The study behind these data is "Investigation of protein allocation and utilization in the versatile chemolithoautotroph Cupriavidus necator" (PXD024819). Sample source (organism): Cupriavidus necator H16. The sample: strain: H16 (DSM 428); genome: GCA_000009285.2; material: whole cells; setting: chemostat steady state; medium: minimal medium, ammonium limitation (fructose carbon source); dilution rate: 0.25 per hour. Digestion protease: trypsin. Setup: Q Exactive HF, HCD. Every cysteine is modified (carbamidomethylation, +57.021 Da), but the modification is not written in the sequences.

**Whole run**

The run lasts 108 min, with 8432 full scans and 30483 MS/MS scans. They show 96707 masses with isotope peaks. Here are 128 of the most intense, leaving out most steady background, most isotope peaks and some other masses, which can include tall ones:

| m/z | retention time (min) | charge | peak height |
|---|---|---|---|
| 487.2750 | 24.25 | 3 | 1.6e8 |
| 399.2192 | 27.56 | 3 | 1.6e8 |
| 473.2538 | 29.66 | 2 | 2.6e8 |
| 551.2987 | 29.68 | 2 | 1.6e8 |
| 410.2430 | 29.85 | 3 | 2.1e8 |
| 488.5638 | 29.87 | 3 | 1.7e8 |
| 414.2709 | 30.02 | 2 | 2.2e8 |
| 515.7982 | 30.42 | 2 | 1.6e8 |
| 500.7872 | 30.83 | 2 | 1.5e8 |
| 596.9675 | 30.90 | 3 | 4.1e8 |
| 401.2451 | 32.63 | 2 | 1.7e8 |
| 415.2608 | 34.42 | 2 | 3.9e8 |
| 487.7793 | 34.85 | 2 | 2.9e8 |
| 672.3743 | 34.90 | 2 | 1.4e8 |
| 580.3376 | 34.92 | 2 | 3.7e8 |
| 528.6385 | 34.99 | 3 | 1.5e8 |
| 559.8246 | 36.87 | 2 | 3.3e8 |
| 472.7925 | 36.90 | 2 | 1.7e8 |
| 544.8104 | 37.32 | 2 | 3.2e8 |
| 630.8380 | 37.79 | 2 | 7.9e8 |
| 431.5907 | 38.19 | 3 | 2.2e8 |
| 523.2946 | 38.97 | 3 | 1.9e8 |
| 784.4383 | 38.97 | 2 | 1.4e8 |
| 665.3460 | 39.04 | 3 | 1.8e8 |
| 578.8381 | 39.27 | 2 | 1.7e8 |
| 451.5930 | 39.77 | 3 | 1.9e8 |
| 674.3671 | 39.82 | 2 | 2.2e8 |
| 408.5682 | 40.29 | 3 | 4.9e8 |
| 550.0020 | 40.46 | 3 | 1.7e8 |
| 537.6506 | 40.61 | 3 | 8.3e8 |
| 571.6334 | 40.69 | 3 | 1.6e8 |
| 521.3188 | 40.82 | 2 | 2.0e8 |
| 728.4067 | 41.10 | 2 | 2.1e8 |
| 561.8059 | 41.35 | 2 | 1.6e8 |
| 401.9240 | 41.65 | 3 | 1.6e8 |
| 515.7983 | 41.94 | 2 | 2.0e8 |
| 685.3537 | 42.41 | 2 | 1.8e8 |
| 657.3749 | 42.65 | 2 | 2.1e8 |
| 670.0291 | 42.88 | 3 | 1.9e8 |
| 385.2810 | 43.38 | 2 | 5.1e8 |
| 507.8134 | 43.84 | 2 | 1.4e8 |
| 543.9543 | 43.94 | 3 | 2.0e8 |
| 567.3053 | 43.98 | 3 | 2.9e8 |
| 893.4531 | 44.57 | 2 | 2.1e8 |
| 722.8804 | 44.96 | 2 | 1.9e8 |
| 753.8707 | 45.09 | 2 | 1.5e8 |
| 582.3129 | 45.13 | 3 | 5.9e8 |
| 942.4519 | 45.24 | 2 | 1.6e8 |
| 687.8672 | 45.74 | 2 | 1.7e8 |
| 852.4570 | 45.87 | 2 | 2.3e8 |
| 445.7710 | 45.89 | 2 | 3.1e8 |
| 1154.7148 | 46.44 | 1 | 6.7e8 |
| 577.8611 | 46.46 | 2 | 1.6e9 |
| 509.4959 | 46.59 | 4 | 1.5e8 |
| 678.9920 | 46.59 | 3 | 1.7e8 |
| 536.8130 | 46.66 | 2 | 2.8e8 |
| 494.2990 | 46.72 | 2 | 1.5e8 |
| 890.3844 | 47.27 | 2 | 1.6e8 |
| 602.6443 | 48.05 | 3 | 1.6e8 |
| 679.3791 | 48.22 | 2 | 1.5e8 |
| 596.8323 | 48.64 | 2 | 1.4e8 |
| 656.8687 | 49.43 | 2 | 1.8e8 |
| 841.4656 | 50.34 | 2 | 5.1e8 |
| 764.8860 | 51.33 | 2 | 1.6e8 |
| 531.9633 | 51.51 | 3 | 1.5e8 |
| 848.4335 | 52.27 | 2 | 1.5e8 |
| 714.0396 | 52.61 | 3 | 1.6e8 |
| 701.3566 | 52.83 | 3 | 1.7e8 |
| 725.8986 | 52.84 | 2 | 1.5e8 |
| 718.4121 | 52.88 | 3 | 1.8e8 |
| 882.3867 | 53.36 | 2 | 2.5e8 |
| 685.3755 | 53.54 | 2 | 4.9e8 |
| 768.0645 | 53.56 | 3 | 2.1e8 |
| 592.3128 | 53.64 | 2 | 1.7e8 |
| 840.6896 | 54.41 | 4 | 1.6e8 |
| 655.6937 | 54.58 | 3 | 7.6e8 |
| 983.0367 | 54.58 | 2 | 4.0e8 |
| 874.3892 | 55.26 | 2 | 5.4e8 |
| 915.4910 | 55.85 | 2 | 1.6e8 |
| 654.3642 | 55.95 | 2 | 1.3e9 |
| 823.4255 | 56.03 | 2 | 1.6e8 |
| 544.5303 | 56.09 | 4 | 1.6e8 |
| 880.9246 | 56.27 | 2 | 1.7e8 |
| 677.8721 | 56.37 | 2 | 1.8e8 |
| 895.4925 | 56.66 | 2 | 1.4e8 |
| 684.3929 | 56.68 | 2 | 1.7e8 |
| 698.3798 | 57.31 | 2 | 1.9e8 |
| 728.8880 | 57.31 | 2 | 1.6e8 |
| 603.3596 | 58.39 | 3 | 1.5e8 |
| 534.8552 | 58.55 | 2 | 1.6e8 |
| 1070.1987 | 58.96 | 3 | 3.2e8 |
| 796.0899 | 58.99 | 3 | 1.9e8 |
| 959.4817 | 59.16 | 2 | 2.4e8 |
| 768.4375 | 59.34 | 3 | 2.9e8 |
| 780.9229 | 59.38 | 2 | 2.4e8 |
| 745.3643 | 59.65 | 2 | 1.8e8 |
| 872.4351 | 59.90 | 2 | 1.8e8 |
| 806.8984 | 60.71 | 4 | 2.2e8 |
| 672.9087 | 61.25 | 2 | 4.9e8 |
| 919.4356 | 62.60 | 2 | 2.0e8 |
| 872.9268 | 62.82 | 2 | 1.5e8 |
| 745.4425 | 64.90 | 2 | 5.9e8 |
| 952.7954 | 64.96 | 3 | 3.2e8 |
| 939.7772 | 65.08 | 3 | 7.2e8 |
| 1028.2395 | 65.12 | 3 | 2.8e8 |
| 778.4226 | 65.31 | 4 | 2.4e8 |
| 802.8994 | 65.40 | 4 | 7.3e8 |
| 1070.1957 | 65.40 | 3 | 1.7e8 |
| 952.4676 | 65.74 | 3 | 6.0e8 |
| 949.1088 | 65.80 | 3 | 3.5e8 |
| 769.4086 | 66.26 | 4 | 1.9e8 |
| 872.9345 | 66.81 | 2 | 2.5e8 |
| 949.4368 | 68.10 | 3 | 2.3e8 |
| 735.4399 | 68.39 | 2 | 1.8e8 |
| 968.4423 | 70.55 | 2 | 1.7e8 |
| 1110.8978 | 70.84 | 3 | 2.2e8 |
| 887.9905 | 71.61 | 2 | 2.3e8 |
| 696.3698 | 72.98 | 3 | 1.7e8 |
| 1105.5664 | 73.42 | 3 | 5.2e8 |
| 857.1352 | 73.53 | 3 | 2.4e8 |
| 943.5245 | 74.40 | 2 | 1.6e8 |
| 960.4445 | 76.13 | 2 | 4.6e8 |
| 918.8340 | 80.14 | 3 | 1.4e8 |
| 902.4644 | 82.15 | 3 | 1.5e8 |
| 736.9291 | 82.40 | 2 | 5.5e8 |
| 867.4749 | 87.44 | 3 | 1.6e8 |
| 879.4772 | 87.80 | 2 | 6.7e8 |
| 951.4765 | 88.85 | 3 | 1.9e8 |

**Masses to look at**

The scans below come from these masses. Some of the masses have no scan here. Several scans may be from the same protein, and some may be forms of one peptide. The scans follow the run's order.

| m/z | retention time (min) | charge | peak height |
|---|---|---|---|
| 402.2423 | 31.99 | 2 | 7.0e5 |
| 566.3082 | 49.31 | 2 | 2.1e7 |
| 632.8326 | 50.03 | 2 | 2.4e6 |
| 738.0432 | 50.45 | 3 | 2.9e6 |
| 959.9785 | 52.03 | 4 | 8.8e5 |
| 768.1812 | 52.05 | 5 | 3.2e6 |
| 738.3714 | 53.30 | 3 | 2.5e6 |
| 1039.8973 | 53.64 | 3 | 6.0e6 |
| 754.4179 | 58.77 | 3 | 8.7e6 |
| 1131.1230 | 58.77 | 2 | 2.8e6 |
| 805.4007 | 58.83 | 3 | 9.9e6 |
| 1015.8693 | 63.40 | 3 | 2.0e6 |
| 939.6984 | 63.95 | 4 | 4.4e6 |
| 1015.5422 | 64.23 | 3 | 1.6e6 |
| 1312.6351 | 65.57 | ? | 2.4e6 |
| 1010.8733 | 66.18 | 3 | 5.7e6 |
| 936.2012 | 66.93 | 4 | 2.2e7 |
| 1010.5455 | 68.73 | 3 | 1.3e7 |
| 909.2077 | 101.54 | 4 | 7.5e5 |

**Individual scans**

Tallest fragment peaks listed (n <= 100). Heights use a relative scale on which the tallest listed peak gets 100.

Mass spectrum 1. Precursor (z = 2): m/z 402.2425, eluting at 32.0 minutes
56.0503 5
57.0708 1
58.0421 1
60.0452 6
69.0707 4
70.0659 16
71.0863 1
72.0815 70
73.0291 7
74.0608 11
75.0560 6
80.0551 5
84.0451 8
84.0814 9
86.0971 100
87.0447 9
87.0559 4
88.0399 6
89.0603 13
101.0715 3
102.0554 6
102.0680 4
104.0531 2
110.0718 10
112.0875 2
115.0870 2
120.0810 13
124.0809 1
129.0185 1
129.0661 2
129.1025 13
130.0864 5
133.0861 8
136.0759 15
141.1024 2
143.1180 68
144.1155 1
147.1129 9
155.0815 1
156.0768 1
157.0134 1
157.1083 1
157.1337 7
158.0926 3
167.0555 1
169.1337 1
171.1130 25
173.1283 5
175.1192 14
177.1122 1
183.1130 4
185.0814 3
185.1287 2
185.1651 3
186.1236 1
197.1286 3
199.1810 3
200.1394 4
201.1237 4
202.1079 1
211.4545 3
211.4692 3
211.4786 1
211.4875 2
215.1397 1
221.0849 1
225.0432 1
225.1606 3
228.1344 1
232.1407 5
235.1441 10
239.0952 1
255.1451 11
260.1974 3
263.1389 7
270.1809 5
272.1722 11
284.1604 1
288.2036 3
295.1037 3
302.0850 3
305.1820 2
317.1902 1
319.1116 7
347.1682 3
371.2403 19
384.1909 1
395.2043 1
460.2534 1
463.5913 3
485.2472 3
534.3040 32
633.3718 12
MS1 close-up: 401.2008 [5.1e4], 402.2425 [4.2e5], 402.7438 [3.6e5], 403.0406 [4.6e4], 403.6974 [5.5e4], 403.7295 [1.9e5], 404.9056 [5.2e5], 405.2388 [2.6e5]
Proposed peptide: GIVYVPR (prob. 0.99)
Interpreted peaks:
ion	m/z
imm. L/I	86.0971
imm. V	72.0815
a2	143.1180
y4	534.3040
b2	171.1130
y3	371.2403
imm. P	70.0659
imm. Y	136.0759
y1	175.1192
y5	633.3718
y2-NH3	255.1451
y2	272.1722
int VY-CO	235.1441
int VY	263.1389
b3	270.1809
y1-NH3	158.0926
int VP	197.1286
imm. R-NH3	112.0875
int VP-CO	169.1337
y5^2	317.1902
y1-H2O	157.1083

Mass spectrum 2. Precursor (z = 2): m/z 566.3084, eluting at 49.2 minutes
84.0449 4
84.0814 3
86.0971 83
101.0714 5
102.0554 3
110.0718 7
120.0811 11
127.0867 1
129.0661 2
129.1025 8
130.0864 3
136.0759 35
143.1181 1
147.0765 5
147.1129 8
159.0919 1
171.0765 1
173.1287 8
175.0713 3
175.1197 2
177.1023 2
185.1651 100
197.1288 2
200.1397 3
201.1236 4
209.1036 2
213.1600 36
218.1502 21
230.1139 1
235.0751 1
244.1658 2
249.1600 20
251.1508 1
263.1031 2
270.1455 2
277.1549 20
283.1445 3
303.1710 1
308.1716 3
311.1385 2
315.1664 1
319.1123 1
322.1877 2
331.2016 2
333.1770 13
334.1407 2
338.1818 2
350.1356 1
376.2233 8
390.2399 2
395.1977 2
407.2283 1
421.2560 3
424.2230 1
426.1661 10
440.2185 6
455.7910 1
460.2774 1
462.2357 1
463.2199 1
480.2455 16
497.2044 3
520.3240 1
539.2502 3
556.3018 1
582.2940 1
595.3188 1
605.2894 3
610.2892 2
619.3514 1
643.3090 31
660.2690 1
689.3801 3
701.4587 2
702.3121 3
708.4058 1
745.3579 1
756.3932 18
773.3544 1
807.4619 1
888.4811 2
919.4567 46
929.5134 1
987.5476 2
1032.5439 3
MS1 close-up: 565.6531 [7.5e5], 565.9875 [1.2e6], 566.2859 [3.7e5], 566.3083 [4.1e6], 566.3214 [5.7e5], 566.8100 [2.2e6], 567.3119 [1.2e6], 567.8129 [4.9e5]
Proposed peptide: VIYLYFDAK (prob. 0.99)
Interpreted peaks:
ion	m/z
a2	185.1651
imm. L/I	86.0971
y7	919.4567
b2	213.1600
imm. Y	136.0759
y5	643.3090
y2	218.1502
int IY-CO	249.1600
int IY	277.1549
y6	756.3932
y4	480.2455
y3	333.1770
imm. F	120.0811
int YFD	426.1661
y1-H2O	129.1025
b3	376.2233
y1	147.1129
int YLY	440.2185
y2-NH3	201.1236
imm. K-NH3	84.0814
y2-H2O	200.1397
y8	1032.5439
y1-NH3	130.0864
int YFDA	497.2044
int YF-CO	283.1445
int LYFD	539.2502
int YF	311.1385
int FDA	334.1407
int IYL	390.2399
int FD	263.1031
y4-NH3	463.2199
y4-H2O	462.2357
int LYF	424.2230
y3-H2O	315.1664

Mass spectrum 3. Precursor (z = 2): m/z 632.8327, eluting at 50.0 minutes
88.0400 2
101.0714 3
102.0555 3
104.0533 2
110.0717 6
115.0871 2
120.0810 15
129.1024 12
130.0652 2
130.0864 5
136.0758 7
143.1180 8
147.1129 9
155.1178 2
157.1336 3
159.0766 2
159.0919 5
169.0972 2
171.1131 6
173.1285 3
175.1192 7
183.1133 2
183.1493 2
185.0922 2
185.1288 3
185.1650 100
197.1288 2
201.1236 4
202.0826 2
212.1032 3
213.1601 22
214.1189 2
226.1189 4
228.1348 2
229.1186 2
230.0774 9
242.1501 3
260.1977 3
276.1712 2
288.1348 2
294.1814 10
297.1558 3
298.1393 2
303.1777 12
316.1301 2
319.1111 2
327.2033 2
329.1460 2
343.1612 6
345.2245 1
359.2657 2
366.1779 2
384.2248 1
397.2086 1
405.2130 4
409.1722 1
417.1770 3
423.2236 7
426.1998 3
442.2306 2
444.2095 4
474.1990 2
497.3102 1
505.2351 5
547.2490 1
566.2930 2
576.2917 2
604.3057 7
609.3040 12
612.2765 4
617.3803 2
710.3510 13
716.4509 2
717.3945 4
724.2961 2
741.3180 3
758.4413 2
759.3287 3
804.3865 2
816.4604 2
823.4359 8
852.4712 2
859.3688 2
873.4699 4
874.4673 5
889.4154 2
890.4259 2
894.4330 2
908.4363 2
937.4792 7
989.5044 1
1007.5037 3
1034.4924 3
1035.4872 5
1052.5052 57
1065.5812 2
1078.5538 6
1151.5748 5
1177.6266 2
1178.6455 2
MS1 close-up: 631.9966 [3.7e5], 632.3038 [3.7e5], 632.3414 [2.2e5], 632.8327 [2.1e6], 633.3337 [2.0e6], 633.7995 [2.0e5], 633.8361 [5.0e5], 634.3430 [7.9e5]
Proposed peptide: LVN[Deamidated]NLTWEFK (prob. 0.85); else LVNN[Deamidated]LTWEFK (prob. 0.15)
The fragments leave the site open.
Interpreted peaks, assuming the first:
ion	m/z
a2	185.1650
y8	1052.5052
b2	213.1601
imm. F	120.0810
y5	710.3510
y4	609.3040
y1-H2O	129.1024
y2	294.1814
int N[Deamidated]N	230.0774
y1	147.1129
y6	823.4359
y7	937.4792
y3	423.2236
int N[Deamidated]NL	343.1612
y9	1151.5748
y8-NH3	1035.4872
imm. W	159.0919
y1-NH3	130.0864
int N[Deamidated]NLT	444.2095
y3-H2O	405.2130
y8-H2O	1034.4924
imm. E	102.0555
int TWE	417.1770
int WE	316.1301
int N[Deamidated]N-CO	202.0826
y2-H2O	276.1712
int TW	288.1348
int NL	228.1348
int VN[Deamidated]N	329.1460
y9^2	576.2917
b4	442.2306

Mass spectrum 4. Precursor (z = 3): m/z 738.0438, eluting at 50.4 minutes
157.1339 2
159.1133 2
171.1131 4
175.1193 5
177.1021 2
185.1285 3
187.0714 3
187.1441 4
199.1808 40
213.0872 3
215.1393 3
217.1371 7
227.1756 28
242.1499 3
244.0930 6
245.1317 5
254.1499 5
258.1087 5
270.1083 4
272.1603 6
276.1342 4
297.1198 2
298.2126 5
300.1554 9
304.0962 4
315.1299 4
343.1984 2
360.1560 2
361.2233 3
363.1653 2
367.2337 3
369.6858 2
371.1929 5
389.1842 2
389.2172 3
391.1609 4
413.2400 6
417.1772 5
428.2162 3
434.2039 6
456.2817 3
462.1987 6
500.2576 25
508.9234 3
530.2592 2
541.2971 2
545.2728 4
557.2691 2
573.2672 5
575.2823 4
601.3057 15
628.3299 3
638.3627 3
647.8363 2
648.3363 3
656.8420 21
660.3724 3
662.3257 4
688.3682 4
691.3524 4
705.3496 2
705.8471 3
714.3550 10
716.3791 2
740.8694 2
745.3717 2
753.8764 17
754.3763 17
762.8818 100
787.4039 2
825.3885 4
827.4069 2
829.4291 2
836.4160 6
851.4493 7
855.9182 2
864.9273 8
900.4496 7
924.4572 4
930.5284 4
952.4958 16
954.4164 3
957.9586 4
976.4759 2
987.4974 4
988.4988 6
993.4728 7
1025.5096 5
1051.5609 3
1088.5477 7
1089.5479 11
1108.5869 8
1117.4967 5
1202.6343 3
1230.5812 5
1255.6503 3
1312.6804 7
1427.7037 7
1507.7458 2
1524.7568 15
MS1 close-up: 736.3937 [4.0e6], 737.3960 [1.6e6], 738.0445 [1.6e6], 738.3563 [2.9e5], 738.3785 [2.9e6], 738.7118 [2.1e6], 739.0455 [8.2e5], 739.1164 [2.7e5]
Proposed peptide: LLADAGFPN[Deamidated]GFGVTLHTPNNR (prob. 0.99)
Interpreted peaks:
ion	m/z
y14^2	762.8818
a2	199.1808
b2	227.1756
y4	500.2576
y12^2	656.8420
y14-H2O^2 isotope	754.3763
y14-H2O^2	753.8764
y8	952.4958
y5	601.3057
y14	1524.7568
y13^2	714.3550
int LAD	300.1554
y10	1108.5869
y16^2	864.9273
b9	900.4496
y12	1312.6804
y13	1427.7037
y7	851.4493
y19^2	993.4728
b4	413.2400
int DAG	244.0930
y15^2	836.4160
y1	175.1193
int PN[Deamidated]GFGV	573.2672
int LADA	371.1929
int GFPN[Deamidated]	417.1772
b3	298.2126
int ADA	258.1087
int DAGF	391.1609
int ADAG	315.1299
int AGF	276.1342
y18^2	957.9586
int TL-CO	187.1441
b7	688.3682
int PN[Deamidated]G	270.1083
int LA	185.1285
y11^2	628.3299
int TL	215.1393
y13-NH3^2	705.8471
y12-H2O^2 isotope	648.3363
int AD	187.0714
y11	1255.6503
y9	1051.5609
int PN[Deamidated]	213.0872
a7	660.3724
y12-H2O^2	647.8363
y15-H2O^2	827.4069
b6	541.2971
int LA-CO	157.1339
int FPN[Deamidated]	360.1560
y13-H2O^2	705.3496
y6^2	369.6858
y16-H2O^2	855.9182

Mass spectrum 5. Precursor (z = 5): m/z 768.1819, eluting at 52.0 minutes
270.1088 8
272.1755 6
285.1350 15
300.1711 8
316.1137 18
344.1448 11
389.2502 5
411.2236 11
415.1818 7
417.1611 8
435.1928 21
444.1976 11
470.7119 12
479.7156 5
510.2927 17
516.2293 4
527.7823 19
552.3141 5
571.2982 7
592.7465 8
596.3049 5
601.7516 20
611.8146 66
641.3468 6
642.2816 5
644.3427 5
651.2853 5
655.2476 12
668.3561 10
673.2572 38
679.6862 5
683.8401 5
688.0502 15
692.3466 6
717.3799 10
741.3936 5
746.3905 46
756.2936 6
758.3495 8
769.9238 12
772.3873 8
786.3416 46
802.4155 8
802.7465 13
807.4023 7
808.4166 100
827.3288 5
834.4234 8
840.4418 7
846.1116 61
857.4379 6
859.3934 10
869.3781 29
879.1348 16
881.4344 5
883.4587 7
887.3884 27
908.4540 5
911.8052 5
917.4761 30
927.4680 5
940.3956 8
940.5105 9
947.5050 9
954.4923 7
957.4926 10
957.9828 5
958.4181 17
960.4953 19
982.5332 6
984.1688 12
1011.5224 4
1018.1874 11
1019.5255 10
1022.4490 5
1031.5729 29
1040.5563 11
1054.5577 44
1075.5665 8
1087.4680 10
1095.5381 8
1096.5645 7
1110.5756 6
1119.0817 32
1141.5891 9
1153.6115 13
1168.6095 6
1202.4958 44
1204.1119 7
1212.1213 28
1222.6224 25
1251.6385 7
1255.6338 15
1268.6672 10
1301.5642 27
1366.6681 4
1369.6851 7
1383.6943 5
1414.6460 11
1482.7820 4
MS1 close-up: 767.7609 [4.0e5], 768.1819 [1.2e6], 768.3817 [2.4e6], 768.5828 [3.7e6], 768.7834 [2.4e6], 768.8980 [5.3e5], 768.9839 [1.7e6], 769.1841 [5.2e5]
Proposed peptide: FHDGSELTAEDVIWSLDRPATIQNSPGKFDVYTK (prob. 0.99)
Interpreted peaks:
ion	m/z
y21^3	808.4166
y22^3	846.1116
b7	786.3416
y20^3	746.3905
b11	1202.4958
y9	1054.5577
b6	673.2572
y20^2	1119.0817
y24^3	917.4761
b8-H2O	869.3781
y21^2	1212.1213
b12	1301.5642
b8	887.3884
b8-H2O^2	435.1928
b11^2	601.7516
y25^3	960.4953
y9^2	527.7823
int AED	316.1137
y4	510.2927
b9	958.4181
y23^3	879.1348
b2	285.1350
y11	1255.6338
b6-H2O	655.2476
y26^3	984.1688
b9-H2O^2	470.7119
int EDV	344.1448
b8^2	444.1976
y3	411.2236
b13	1414.6460
y22^2	1268.6672
b10	1087.4680
a8	859.3934
y19^3	717.3799
y10	1141.5891
int TAED	417.1611
b11-H2O^2	592.7465
a7	758.3495
y19^2	1075.5665
int IW	300.1711
y6	772.3873
y16^2	883.4587
int AEDV	415.1818
y10^2	571.2982
y20-NH3^2	1110.5756
y12^2	692.3466
y17^3	641.3468
int IW-CO	272.1755
y12-NH3^2	683.8401
y18^3	679.6862
b9^2	479.7156
y12	1383.6943
int PGKFDV	644.3427
b12^2	651.2853
b12-H2O^2	642.2816
y12-NH3	1366.6681

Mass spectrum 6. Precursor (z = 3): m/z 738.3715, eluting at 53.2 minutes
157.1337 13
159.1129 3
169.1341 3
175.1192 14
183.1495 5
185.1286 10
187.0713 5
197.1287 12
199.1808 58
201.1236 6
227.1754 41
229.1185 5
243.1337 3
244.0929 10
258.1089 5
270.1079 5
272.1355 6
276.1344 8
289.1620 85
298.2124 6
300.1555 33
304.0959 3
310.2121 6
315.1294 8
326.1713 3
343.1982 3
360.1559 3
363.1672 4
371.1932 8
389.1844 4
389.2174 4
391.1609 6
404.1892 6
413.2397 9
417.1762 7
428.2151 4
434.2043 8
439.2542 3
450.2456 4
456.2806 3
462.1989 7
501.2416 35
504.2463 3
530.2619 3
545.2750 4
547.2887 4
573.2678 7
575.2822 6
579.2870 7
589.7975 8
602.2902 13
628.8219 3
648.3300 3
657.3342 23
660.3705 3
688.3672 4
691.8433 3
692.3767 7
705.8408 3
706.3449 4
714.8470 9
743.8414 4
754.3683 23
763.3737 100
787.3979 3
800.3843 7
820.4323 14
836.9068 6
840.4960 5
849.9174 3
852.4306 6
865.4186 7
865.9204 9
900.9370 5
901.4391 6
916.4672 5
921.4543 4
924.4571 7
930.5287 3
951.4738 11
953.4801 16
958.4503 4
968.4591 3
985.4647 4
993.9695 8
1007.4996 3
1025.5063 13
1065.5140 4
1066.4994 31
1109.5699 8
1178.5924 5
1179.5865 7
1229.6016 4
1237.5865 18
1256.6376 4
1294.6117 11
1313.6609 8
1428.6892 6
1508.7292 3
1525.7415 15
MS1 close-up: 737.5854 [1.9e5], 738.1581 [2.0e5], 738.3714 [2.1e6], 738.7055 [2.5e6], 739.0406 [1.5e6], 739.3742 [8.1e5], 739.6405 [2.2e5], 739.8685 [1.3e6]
Compared with scan 4, the neutral mass is about 0.98 Da heavier. Recurring here: scan 4's b2, b3, b4, b7 and y1. Moved by the same mass: that scan's y4 to 501.2416, y5 to 602.2902, y7 to 852.4306, y8 to 953.4801, y10 to 1109.5699.
Proposed peptide: LLADAGFPN[Deamidated]GFGVTLHTPN[Deamidated]NR (prob. 0.99)
Interpreted peaks:
ion	m/z
y14^2	763.3737
y2	289.1620
a2	199.1808
b2	227.1754
y4	501.2416
int LAD	300.1555
y14-H2O^2	754.3683
y12^2	657.3342
y8	953.4801
y14	1525.7415
y1	175.1192
y5	602.2902
int LA-CO	157.1337
int DAG	244.0929
int LA	185.1286
b4	413.2397
y16^2 isotope	865.9204
y13^2	714.8470
int LADA	371.1932
y10	1109.5699
y19^2	993.9695
y12	1313.6609
int ADAG	315.1294
int AGF	276.1344
y16^2	865.4186
int GFPN[Deamidated]	417.1762
int PN[Deamidated]GFGV	573.2678
y7	852.4306
y15^2	836.9068
y3	404.1892
int DAGF	391.1609
y13	1428.6892
int VT	201.1236
b3	298.2124
y17^2 isotope	901.4391
y2-NH3	272.1355
int AD	187.0713
int ADA	258.1089
y17^2	900.9370
int PN[Deamidated]G	270.1079
y19-NH3^2	985.4647
y13-H2O^2 isotope	706.3449
y18^2	958.4503
y11	1256.6376
b7	688.3672
a7	660.3705
y13-H2O^2	705.8408
y12-H2O^2	648.3300
int FPN[Deamidated]	360.1559
y11^2	628.8219

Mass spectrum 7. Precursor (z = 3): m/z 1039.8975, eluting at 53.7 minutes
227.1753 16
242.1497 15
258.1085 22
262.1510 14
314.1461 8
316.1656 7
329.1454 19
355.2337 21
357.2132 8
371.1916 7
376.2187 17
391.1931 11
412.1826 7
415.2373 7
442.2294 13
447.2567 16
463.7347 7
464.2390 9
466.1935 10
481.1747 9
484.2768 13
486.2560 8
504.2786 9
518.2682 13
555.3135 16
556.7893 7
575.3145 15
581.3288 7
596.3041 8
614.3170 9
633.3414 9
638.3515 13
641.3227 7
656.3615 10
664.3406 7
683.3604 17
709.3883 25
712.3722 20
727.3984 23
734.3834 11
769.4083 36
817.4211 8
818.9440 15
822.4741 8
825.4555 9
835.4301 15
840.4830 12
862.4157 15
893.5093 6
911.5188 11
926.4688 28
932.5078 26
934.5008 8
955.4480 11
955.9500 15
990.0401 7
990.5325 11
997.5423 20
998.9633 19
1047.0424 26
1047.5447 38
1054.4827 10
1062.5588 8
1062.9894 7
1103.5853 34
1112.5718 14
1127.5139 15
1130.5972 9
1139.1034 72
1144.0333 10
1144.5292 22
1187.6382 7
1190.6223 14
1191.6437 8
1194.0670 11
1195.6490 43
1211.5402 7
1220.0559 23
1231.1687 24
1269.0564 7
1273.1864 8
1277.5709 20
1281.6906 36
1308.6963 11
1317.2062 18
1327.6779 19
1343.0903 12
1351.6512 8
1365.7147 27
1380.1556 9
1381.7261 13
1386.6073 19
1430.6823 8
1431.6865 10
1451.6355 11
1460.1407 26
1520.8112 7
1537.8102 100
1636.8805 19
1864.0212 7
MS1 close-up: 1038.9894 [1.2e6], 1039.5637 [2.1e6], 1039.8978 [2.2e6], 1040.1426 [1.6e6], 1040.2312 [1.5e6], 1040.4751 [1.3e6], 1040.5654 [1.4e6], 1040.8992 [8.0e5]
Proposed peptide: LLQEATAIAINDGGIVPIHQQVTTWATQK selected as M+1 (prob. 0.99)
Interpreted peaks:
ion	m/z
y13	1537.8102
y21^2	1139.1034
y22^2	1195.6490
y19^2 isotope	1047.5447
y13^2	769.4083
y24^2	1281.6906
y20^2	1103.5853
y19^2	1047.0424
y17^2	932.5078
b7-H2O	709.3883
y23^2	1231.1687
b7	727.3984
int QE	258.1085
b3	355.2337
y12-NH3^2	712.3722
y14	1636.8805
int QEA	329.1454
y11	1327.6779
y25^2	1317.2062
y3	376.2187
b2	227.1753
y4	447.2567
b5	555.3135
int LQ	242.1497
y14^2	818.9440
y7	835.4301
y10	1190.6223
b4	484.2768
int LQEA	442.2294
b6-H2O	638.3515
y26^2	1381.7261
b8	840.4830
y25-NH3^2	1308.6963
y6	734.3834
b9	911.5188
b6	656.3615
y5	633.3414
y21-NH3^2	1130.5972
y7-H2O	817.4211
y9	1062.5588
b8-H2O	822.4741
y8	934.5008
int ATAI	357.2132
y11^2	664.3406
y17	1864.0212
int LQE	371.1916
b9-H2O	893.5093

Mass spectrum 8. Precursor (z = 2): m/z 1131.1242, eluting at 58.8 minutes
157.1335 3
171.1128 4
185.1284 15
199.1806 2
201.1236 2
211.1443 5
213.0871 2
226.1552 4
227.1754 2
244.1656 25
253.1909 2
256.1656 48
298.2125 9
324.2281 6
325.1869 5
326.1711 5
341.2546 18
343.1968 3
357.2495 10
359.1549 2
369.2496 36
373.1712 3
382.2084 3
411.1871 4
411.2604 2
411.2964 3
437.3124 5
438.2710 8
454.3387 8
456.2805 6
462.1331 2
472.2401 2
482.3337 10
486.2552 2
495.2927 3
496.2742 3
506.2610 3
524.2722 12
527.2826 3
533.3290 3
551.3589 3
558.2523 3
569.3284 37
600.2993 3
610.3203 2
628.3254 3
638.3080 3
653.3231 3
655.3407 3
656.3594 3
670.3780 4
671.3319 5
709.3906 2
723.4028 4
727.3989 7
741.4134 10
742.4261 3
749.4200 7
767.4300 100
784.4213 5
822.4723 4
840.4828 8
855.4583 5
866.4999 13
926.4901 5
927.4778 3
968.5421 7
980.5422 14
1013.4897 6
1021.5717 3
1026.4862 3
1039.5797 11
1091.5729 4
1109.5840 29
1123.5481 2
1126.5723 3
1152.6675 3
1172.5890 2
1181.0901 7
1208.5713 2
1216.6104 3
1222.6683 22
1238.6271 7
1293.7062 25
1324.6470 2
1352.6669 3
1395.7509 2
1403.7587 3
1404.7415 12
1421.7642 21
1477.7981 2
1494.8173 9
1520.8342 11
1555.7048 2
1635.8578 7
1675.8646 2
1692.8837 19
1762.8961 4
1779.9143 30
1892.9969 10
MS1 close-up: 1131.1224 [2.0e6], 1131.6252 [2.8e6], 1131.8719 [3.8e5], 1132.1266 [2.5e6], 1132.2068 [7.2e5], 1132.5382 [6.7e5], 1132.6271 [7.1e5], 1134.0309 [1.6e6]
Proposed peptide: LAALLSGDVQAIENVPTPDLPK (prob. 0.99)
Interpreted peaks:
ion	m/z
y7	767.4300
b3	256.1656
y5	569.3284
b4	369.2496
y17	1779.9143
y10	1109.5840
y12	1293.7062
y2	244.1656
y11	1222.6683
y13	1421.7642
a4	341.2546
b2	185.1284
y9	980.5422
y8	866.4999
y13-NH3	1404.7415
int PTPDL	524.2722
y14	1520.8342
b11	1039.5797
y3	357.2495
b5	482.3337
b8	741.4134
y18	1892.9969
b15	1494.8173
int ALL	298.2125
a5	454.3387
b9	840.4828
y7-H2O	749.4200
b10	968.5421
y15	1635.8578
int PDL	326.1711
int LP	211.1443
int PTPD	411.1871
y17-NH3	1762.8961
y2-H2O	226.1552
y10-H2O	1091.5729
b8-H2O	723.4028
y6	670.3780
b9-H2O	822.4723
a2	157.1335
b11-H2O	1021.5717
b12	1152.6675
int LSGD	373.1712
y13-H2O	1403.7587
b6-H2O	551.3589
int LL	227.1754
b15-NH3	1477.7981
int LS	201.1236
int PD	213.0871
b14	1395.7509
int SGDV	359.1549
int LL-CO	199.1806

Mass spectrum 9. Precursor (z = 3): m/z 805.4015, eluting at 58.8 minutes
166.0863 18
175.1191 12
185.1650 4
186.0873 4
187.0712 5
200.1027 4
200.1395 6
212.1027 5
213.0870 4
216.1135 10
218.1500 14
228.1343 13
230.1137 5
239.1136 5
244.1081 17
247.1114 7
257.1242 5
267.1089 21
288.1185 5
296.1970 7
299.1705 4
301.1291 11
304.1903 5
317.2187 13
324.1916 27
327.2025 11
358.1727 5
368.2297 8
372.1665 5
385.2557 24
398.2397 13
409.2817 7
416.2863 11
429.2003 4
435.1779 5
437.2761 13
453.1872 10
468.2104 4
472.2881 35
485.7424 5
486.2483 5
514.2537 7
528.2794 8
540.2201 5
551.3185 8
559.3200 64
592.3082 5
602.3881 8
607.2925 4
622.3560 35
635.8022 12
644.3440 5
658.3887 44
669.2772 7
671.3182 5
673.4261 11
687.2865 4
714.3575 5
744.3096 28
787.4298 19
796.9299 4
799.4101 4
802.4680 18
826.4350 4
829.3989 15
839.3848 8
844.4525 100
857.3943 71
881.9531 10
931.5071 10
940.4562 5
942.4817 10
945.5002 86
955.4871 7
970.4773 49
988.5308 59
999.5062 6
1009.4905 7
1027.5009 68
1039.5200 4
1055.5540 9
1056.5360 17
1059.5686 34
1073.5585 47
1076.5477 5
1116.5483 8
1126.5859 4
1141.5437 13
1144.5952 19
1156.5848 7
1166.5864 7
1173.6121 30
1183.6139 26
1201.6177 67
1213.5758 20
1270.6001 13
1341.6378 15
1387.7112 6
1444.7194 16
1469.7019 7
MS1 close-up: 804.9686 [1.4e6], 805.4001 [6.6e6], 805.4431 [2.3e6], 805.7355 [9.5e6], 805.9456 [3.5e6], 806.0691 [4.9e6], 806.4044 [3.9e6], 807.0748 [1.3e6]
Proposed peptide: HEWSFGLLGWGAQTGEVSSPLR (prob. 0.99)
Interpreted peaks:
ion	m/z
y8	844.4525
y9	945.5002
b7	857.3943
b9	1027.5009
y12	1201.6177
y5	559.3200
b8	970.4773
y10	1073.5585
y6	658.3887
y4	472.2881
b6	744.3096
y12-H2O	1183.6139
y3	385.2557
b2	267.1089
b10	1213.5758
y7	787.4298
y11	1144.5952
int GW	244.1081
y10-NH3	1056.5360
y14	1444.7194
b12	1341.6378
a7	829.3989
y4-NH3^2	228.1343
b11	1270.6001
b11^2	635.8022
y1	175.1191
int GWG	301.1291
a8	942.4817
b3	453.1872
int GW-CO	216.1135
y10-H2O	1055.5540
b7-H2O	839.3848
y10-H2O^2	528.2794
y3-NH3	368.2297
b9-H2O	1009.4905
b9^2	514.2537
b13	1469.7019
b5-H2O	669.2772
a9	999.5062
int GAQT	358.1727
b4	540.2201
int QT	230.1137
b8^2 isotope	486.2483
y12-H2O^2	592.3082
int TGE	288.1185
b12^2	671.3182
b8^2	485.7424
int GAQ	257.1242
int GWGA	372.1665
b3-H2O	435.1779
a2	239.1136
int GE	187.0712
int QT-H2O	212.1027
b5	687.2865
b10^2	607.2925
int AQ	200.1027
b7^2	429.2003
y11-H2O	1126.5859
y8-H2O	826.4350

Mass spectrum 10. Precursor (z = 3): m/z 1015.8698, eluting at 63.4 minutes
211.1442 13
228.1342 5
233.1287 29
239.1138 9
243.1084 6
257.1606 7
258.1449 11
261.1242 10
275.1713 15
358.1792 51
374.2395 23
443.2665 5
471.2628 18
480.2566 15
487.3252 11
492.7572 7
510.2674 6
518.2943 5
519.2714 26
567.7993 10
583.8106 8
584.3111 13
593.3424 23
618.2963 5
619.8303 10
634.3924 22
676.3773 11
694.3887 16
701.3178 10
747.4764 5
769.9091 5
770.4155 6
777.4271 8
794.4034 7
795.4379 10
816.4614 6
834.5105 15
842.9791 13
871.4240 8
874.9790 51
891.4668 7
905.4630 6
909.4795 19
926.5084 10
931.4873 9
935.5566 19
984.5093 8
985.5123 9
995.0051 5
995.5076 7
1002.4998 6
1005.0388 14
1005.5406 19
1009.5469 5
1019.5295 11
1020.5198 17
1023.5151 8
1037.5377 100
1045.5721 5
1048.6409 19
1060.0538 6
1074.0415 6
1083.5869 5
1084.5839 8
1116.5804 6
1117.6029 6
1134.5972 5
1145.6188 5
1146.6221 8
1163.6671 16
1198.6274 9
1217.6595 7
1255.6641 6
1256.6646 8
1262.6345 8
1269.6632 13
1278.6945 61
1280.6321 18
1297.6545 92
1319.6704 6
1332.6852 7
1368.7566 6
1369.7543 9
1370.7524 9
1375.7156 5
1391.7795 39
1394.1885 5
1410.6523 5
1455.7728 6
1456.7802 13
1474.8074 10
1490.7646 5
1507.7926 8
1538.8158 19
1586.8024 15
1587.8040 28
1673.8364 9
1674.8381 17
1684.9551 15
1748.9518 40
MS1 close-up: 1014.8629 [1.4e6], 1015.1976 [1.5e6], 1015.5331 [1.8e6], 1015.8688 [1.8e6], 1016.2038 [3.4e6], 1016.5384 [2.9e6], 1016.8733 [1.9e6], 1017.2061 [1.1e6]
Proposed peptide: HTIQLTTNQPYPLM[Oxidation]LN[Deamidated]DLTSIFIVQK (prob. 0.99)
Interpreted peaks:
ion	m/z
b9	1037.5377
b11	1297.6545
y11	1278.6945
int PYP	358.1792
y15^2	874.9790
y15	1748.9518
y12	1391.7795
int PY-CO	233.1287
b9^2	519.2714
b5	593.3424
y3	374.2395
y5	634.3924
y13	1538.8158
y17^2 isotope	1005.5406
y9	1048.6409
b8	909.4795
y8	935.5566
b11-NH3	1280.6321
int PYPL	471.2628
b9-NH3	1020.5198
b6	694.3887
y10	1163.6671
y2	275.1713
b4	480.2566
y7	834.5105
y15-CH4SO	1684.9551
y17^2	1005.0388
a11	1269.6632
int PL	211.1442
y15-CH4SO^2	842.9791
b6-H2O	676.3773
y2-NH3	258.1449
b9-H2O	1019.5295
y4	487.3252
int PLM[Oxidation]LN[Deamidated]D	701.3178
int PY	261.1242
b10^2	567.7993
b7	795.4379
y13-CH4SO	1474.8074
b2	239.1138
b7-H2O	777.4271
b13	1507.7926
y2-H2O	257.1606
b8-H2O	891.4668
int NQ	243.1084
y18-H2O^2	1060.0538
y13^2 isotope	770.4155
b10-H2O	1116.5804
b9-H2O^2	510.2674
b10	1134.5972
a9	1009.5469
y13^2	769.9091
y6	747.4764
int PYPLM[Oxidation]	618.2963
b13-NH3	1490.7646
int VQ	228.1342

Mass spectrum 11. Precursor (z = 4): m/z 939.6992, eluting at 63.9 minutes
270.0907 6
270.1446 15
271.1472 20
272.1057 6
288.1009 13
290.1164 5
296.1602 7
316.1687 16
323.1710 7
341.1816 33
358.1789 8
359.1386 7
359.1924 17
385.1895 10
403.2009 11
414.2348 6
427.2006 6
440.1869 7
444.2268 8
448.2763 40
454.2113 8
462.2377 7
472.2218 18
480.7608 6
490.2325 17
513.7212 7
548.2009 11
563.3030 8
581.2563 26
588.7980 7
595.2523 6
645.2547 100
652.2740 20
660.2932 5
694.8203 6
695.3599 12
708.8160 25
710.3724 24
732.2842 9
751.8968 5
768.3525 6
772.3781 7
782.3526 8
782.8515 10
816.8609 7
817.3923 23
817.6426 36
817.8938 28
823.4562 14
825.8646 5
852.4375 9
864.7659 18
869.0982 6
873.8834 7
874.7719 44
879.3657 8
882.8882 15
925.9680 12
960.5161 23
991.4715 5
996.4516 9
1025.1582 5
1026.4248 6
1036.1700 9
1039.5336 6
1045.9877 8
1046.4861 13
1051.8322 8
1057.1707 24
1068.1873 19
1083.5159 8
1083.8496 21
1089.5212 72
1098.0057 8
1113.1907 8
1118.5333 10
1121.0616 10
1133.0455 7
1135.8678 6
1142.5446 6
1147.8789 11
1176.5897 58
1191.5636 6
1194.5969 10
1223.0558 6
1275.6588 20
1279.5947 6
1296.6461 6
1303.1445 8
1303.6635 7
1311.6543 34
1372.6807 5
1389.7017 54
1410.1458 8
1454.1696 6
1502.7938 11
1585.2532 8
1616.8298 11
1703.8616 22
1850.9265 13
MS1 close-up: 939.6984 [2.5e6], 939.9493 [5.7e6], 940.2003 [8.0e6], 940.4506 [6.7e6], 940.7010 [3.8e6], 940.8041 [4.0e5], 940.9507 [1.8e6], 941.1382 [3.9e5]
Proposed peptide: LAMSSPPTSM[Oxidation]DPHFYNLFSNINVSEHIFDSLTK (prob. 0.99)
Interpreted peaks:
ion	m/z
int PPTSM[Oxidation]D	645.2547
y28^3	1089.5212
y10	1176.5897
y12	1389.7017
y22^3	874.7719
y4	448.2763
y22^2	1311.6543
y6	710.3724
y27^3	1057.1707
y8	960.5161
y15	1703.8616
y11	1275.6588
b5-H2O	472.2218
b5	490.2325
b3	316.1687
y7	823.4562
y16	1850.9265
y12^2	695.3599
y16^2	925.9680
b4	403.2009
int PTSM[Oxidation]D	548.2009
y14	1616.8298
y13	1502.7938
y20^2	1194.5969
y29^3	1118.5333
y19^2	1121.0616
b4-H2O	385.1895
y15^2	852.4375
y22-NH3^2	1303.1445
y27^2	1585.2532
y5	563.3030
int PPT	296.1602
y10^2	588.7980
int PHFYNL	772.3781
a5	462.2377
int INVS	414.2348
y18^2	1039.5336
y8^2	480.7608
int AMS-H2O	272.1057
int AMS	290.1164
y12-NH3	1372.6807
y13^2	751.8968

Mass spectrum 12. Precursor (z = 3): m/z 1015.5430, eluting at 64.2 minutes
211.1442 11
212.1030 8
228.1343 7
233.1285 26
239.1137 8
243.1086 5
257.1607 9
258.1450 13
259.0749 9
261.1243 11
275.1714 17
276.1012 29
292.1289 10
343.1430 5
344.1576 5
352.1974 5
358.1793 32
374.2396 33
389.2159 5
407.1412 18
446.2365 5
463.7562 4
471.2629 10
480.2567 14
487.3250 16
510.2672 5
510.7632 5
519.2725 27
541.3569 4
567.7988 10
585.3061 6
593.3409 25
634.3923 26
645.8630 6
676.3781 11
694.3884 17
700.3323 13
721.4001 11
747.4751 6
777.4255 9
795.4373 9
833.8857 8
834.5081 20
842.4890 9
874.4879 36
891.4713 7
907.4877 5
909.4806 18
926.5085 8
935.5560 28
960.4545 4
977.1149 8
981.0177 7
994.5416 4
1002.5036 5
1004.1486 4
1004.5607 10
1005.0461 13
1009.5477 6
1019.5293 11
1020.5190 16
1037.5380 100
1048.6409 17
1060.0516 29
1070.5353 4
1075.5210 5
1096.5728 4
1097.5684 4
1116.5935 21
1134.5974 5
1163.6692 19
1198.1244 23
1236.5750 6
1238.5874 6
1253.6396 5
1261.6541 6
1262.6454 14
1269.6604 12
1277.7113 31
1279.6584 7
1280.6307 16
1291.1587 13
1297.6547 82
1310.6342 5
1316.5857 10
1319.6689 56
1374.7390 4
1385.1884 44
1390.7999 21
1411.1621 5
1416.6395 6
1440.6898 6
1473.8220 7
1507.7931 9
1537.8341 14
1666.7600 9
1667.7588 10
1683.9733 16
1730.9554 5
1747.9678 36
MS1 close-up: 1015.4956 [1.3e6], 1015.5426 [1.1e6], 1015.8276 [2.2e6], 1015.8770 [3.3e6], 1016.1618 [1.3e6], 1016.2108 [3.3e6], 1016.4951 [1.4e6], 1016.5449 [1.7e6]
Compared with scan 10, the neutral mass is about 0.98 Da lighter. Recurring here: that scan's y3, y4, y5, y6, y7, y8, y9 and y10. Moved by the same mass, divided by the ion's charge: that scan's y11 to 1277.7113, y12 to 1390.7999, y13 to 1537.8341, y15 to 1747.9678, y15^2 to 874.4879.
Proposed peptide: HTIQLTTNQPYPLM[Oxidation]LNDLTSIFIVQK (prob. 0.99)
Interpreted peaks:
ion	m/z
b9	1037.5380
b11	1297.6547
y15^2	874.4879
y15	1747.9678
y3	374.2396
int PYP	358.1793
y11	1277.7113
y18-NH3^2	1060.0516
y8	935.5560
b9^2	519.2725
int PY-CO	233.1285
y5	634.3923
b5	593.3409
y12	1390.7999
y7	834.5081
y10	1163.6692
b8	909.4806
y9	1048.6409
y2	275.1714
b6	694.3884
b9-NH3	1020.5190
y4	487.3250
b11-NH3	1280.6307
y15-CH4SO	1683.9733
b4	480.2567
y13	1537.8341
int PLM[Oxidation]LND	700.3323
y2-NH3	258.1450
a11	1269.6604
b9-H2O	1019.5293
b6-H2O	676.3781
int PL	211.1442
int PY	261.1243
int PYPL	471.2629
b10^2	567.7988
b7	795.4373
y2-H2O	257.1607
y15-CH4SO^2	842.4890
b13	1507.7931
b7-H2O	777.4255
b2	239.1137
int LN	228.1343
b8-H2O	891.4713
b22^2	1279.6584
y6	747.4751
p-H2O^3	1009.5477
int PLM[Oxidation]LN	585.3061
b3	352.1974
b9-NH3^2	510.7632
b8-H2O^2	446.2365
b9-H2O^2	510.2672
int NQ	243.1086
int TNQ	344.1576
b7-H2O^2	389.2159
y15-NH3	1730.9554
b10	1134.5974

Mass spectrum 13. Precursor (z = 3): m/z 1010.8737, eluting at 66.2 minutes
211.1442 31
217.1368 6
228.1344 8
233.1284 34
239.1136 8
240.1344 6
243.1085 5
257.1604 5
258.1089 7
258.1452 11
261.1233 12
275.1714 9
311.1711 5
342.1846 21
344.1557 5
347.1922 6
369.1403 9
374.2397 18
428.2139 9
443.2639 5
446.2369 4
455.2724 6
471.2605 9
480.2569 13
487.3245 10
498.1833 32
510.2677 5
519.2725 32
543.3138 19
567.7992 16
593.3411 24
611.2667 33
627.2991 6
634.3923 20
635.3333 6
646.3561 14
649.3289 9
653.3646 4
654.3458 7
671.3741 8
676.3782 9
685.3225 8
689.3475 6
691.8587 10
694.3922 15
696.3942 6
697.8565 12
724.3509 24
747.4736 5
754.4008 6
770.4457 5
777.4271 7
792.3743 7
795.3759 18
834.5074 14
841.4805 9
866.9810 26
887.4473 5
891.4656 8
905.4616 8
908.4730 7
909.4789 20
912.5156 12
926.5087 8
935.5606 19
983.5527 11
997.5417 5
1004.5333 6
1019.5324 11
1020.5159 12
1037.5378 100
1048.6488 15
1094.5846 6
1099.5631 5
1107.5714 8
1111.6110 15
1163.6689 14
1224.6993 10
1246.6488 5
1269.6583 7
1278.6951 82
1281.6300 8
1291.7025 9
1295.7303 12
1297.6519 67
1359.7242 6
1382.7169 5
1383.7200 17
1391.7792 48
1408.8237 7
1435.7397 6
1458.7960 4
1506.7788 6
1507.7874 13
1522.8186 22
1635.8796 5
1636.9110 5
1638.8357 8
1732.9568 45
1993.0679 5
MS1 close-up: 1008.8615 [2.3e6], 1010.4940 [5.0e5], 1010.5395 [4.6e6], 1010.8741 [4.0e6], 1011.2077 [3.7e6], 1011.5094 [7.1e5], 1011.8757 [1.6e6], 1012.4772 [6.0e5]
Proposed peptide: HTIQLTTNQPYPLM[Oxidation]LNDLTSIFVVQK (prob. 0.90)
Interpreted peaks:
ion	m/z
b9	1037.5378
b11	1297.6519
b9^2	519.2725
b5	593.3411
b8	909.4789
y3	374.2397
b10^2	567.7992
b6	694.3922
b4	480.2569
b13	1507.7874
b12^2	697.8565
b9-NH3	1020.5159
y2-NH3	258.1452
b9-H2O	1019.5324
y2	275.1714
b6-H2O	676.3782
b11^2	649.3289
int PYPL	471.2605
b2	239.1136
b8-H2O	891.4656
a11	1269.6583
b7-H2O	777.4271
y13-NH3	1506.7788
b12-NH3^2	689.3475
b13^2	754.4008
y2-H2O	257.1604
int TNQ	344.1557
b9-H2O^2	510.2677
y14	1636.9110
y17^2	997.5417
b8-H2O^2	446.2369

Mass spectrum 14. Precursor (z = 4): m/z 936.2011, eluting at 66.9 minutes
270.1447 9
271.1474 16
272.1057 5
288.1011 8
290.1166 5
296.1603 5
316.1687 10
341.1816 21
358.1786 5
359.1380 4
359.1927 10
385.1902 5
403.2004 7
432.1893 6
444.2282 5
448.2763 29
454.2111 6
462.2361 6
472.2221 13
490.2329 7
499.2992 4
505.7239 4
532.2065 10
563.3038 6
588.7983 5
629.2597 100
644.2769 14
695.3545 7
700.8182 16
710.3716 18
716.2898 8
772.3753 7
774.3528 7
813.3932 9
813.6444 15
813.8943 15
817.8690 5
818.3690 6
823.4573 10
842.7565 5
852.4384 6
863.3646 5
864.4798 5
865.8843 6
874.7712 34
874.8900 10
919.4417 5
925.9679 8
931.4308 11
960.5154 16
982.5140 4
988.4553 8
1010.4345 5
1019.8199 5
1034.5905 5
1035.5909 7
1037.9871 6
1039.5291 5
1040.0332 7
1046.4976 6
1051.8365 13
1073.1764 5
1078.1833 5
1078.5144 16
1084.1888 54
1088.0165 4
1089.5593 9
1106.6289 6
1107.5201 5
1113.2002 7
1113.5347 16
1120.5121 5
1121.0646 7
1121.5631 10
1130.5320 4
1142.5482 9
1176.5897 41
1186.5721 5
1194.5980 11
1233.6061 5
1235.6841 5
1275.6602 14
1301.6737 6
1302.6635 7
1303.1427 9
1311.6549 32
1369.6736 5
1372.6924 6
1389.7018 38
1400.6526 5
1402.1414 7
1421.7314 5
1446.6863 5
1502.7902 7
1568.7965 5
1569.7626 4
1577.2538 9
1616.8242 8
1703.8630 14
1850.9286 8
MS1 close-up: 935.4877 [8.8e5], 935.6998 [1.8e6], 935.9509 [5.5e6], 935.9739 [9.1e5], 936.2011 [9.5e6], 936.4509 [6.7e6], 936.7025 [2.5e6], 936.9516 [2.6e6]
Proposed peptide: LAMSSPPTSMDPHFYNLFSNINVSEHIFDSLTK selected as M+2 (prob. 0.99)
Interpreted peaks:
ion	m/z
int PPTSMD	629.2597
y28^3	1084.1888
y10	1176.5897
y12	1389.7018
y22^3	874.7712
y22^2	1311.6549
y4	448.2763
y6	710.3716
y8	960.5154
y29^3 isotope	1113.5347
y15	1703.8630
y11	1275.6602
y27^3	1051.8365
b5-H2O	472.2221
y20^2	1194.5980
y7	823.4573
b3	316.1687
y19^2 isotope	1121.5631
int PTSMD	532.2065
y22-NH3^2	1303.1427
y9	1089.5593
y27^2	1577.2538
y16^2	925.9679
y16	1850.9286
y14	1616.8242
y29^3	1113.2002
y18^2 isotope	1040.0332
int PHFYNL	772.3753
y13	1502.7902
y12^2	695.3545
b4	403.2004
b5	490.2329
y19^2	1121.0646
y5	563.3038
y15^2	852.4384
a5	462.2361
b4-H2O	385.1902
int AMS	290.1166
int PPT	296.1603
y18^2	1039.5291
y10^2	588.7983
int AMS-H2O	272.1057
y17^2	982.5140

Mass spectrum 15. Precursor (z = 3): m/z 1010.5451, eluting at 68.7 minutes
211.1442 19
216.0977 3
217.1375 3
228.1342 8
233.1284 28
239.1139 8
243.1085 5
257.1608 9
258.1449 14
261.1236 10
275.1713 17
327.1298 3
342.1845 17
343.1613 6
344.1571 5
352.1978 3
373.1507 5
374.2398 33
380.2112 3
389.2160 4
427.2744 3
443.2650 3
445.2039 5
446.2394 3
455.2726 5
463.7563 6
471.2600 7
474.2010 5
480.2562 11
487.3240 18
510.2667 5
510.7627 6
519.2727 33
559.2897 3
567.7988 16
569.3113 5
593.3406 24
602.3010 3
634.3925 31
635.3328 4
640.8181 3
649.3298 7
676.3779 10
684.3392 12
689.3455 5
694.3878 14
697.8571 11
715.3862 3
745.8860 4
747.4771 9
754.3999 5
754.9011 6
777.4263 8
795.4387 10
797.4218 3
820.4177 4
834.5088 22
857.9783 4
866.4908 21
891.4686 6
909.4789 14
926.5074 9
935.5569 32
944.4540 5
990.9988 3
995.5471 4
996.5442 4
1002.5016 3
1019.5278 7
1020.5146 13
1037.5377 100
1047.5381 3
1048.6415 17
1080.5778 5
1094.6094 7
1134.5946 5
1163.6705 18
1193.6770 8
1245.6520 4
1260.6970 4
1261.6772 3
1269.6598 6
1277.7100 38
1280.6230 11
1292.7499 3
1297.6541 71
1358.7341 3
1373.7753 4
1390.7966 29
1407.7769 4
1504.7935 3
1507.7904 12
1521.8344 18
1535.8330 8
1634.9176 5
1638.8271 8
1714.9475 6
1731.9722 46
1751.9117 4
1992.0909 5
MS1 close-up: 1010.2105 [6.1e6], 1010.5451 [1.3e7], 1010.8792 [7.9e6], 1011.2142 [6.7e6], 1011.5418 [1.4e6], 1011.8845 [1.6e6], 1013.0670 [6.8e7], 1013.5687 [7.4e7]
Proposed peptide: HTIQLTTNQPYPLMLNDLTSIFIVQK selected as M+1 (prob. 0.99)
Interpreted peaks:
ion	m/z
b9	1037.5377
b11	1297.6541
y15	1731.9722
y11	1277.7100
y3	374.2398
b9^2	519.2727
y8	935.5569
y5	634.3925
y12	1390.7966
int PY-CO	233.1284
b5	593.3406
y7	834.5088
y15^2	866.4908
int PL	211.1442
y10	1163.6705
y4	487.3240
y13	1521.8344
y9	1048.6415
y2	275.1713
int PLM	342.1845
b10^2	567.7988
b8	909.4789
b6	694.3878
y2-NH3	258.1449
b9-NH3	1020.5146
b13	1507.7904
int PLMLND	684.3392
b11-NH3	1280.6230
b12^2	697.8571
b4	480.2562
b6-H2O	676.3779
int PY	261.1236
b7	795.4387
y2-H2O	257.1608
y6	747.4771
b2	239.1139
b7-H2O	777.4263
b14	1638.8271
int LN	228.1342
b9-H2O	1019.5278
int PYPL	471.2600
b11^2	649.3298
int LND	343.1613
y15-NH3	1714.9475
a11	1269.6598
b9-NH3^2	510.7627
b13^2 isotope	754.9011
b8-H2O	891.4686
y17	1992.0909
int NQ	243.1085
y14	1634.9176
int TNQ	344.1571
b12-NH3^2	689.3455
b10	1134.5946
b13^2	754.3999
int MLND	474.2010
int TTNQ	445.2039
b9-H2O^2	510.2667
int PLMLN	569.3113
b13-NH3^2	745.8860
b7-H2O^2	389.2160
b15	1751.9117
y15-NH3^2	857.9783
y17^2	996.5442
y12-NH3	1373.7753
b3	352.1978
b10-NH3^2	559.2897
int PYPLML	715.3862
b11-NH3^2	640.8181
int PYPLM	602.3010
b18^2	1047.5381
int TN	216.0977
b17^2	990.9988
b8-H2O^2	446.2394

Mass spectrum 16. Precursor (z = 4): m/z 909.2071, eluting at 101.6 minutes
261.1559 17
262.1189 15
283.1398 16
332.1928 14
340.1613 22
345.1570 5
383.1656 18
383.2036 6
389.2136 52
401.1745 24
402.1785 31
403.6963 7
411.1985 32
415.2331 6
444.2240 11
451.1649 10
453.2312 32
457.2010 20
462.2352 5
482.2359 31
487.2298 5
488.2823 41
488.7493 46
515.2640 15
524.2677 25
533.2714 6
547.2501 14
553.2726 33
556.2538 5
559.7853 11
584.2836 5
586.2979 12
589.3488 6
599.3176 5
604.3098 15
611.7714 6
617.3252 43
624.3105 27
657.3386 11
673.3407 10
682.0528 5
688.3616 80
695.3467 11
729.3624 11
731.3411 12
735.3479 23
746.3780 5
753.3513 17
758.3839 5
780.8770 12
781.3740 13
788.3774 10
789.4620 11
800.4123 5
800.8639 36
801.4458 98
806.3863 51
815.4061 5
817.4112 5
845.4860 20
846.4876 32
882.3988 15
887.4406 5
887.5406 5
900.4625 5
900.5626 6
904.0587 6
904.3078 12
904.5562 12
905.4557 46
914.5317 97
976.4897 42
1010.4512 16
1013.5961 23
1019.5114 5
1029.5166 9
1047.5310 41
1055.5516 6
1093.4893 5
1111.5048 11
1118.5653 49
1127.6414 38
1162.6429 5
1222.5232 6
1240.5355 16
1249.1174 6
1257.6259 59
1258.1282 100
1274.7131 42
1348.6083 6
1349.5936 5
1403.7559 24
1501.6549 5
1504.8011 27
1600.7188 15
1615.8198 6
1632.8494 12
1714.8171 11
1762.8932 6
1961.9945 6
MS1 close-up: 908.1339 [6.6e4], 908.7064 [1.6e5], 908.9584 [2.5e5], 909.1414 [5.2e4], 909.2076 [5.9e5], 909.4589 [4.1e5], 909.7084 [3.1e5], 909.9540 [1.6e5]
Proposed peptide: no peptide assigned

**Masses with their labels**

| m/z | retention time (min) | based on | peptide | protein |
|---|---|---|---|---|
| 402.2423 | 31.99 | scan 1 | GIVYVPR | ABC transporter substrate-binding protein (Q0K6J9) |
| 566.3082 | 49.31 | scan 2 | VIYLYFDAK | ABC transporter substrate-binding protein (Q0K6J9) |
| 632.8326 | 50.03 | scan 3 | LVN[Deamidated]NLTWEFK (site uncertain) | ABC transporter substrate-binding protein (Q0K6J9) |
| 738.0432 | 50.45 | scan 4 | LLADAGFPN[Deamidated]GFGVTLHTPNNR | ABC transporter substrate-binding protein (Q0K6J9) |
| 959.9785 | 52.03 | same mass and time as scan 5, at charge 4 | FHDGSELTAEDVIWSLDRPATIQNSPGKFDVYTK | ABC transporter substrate-binding protein (Q0K6J9) |
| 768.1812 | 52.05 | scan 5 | FHDGSELTAEDVIWSLDRPATIQNSPGKFDVYTK | ABC transporter substrate-binding protein (Q0K6J9) |
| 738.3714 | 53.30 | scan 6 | LLADAGFPN[Deamidated]GFGVTLHTPN[Deamidated]NR | ABC transporter substrate-binding protein (Q0K6J9) |
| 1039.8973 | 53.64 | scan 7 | LLQEATAIAINDGGIVPIHQQVTTWATQK selected as M+1 | ABC transporter substrate-binding protein (Q0K6J9) |
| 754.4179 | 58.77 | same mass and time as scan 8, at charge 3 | LAALLSGDVQAIENVPTPDLPK | ABC transporter substrate-binding protein (Q0K6J9) |
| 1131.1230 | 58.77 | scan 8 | LAALLSGDVQAIENVPTPDLPK | ABC transporter substrate-binding protein (Q0K6J9) |
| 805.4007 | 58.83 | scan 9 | HEWSFGLLGWGAQTGEVSSPLR | ABC transporter substrate-binding protein (Q0K6J9) |
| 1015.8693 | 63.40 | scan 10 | HTIQLTTNQPYPLM[Oxidation]LN[Deamidated]DLTSIFIVQK | ABC transporter substrate-binding protein (Q0K6J9) |
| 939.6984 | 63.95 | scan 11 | LAMSSPPTSM[Oxidation]DPHFYNLFSNINVSEHIFDSLTK | ABC transporter substrate-binding protein (Q0K6J9) |
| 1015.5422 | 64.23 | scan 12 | HTIQLTTNQPYPLM[Oxidation]LNDLTSIFIVQK | ABC transporter substrate-binding protein (Q0K6J9) |
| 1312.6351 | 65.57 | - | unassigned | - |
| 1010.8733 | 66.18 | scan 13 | HTIQLTTNQPYPLM[Oxidation]LNDLTSIFVVQK | a variant or close relative of ABC transporter substrate-binding protein (Q0K6J9) |
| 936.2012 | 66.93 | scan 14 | LAMSSPPTSMDPHFYNLFSNINVSEHIFDSLTK selected as M+2 | ABC transporter substrate-binding protein (Q0K6J9) |
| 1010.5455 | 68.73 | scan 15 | HTIQLTTNQPYPLMLNDLTSIFIVQK selected as M+1 | ABC transporter substrate-binding protein (Q0K6J9) |
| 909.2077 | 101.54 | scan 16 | unassigned | - |

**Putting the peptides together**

- Scans 1, 2, 3, 4, 5, 6, 7, 8, 9, 10, 11, 12, 13, 14 and 15: 11 peptides of ABC transporter substrate-binding protein (H16_A3298, Q0K6J9) or of its close relatives.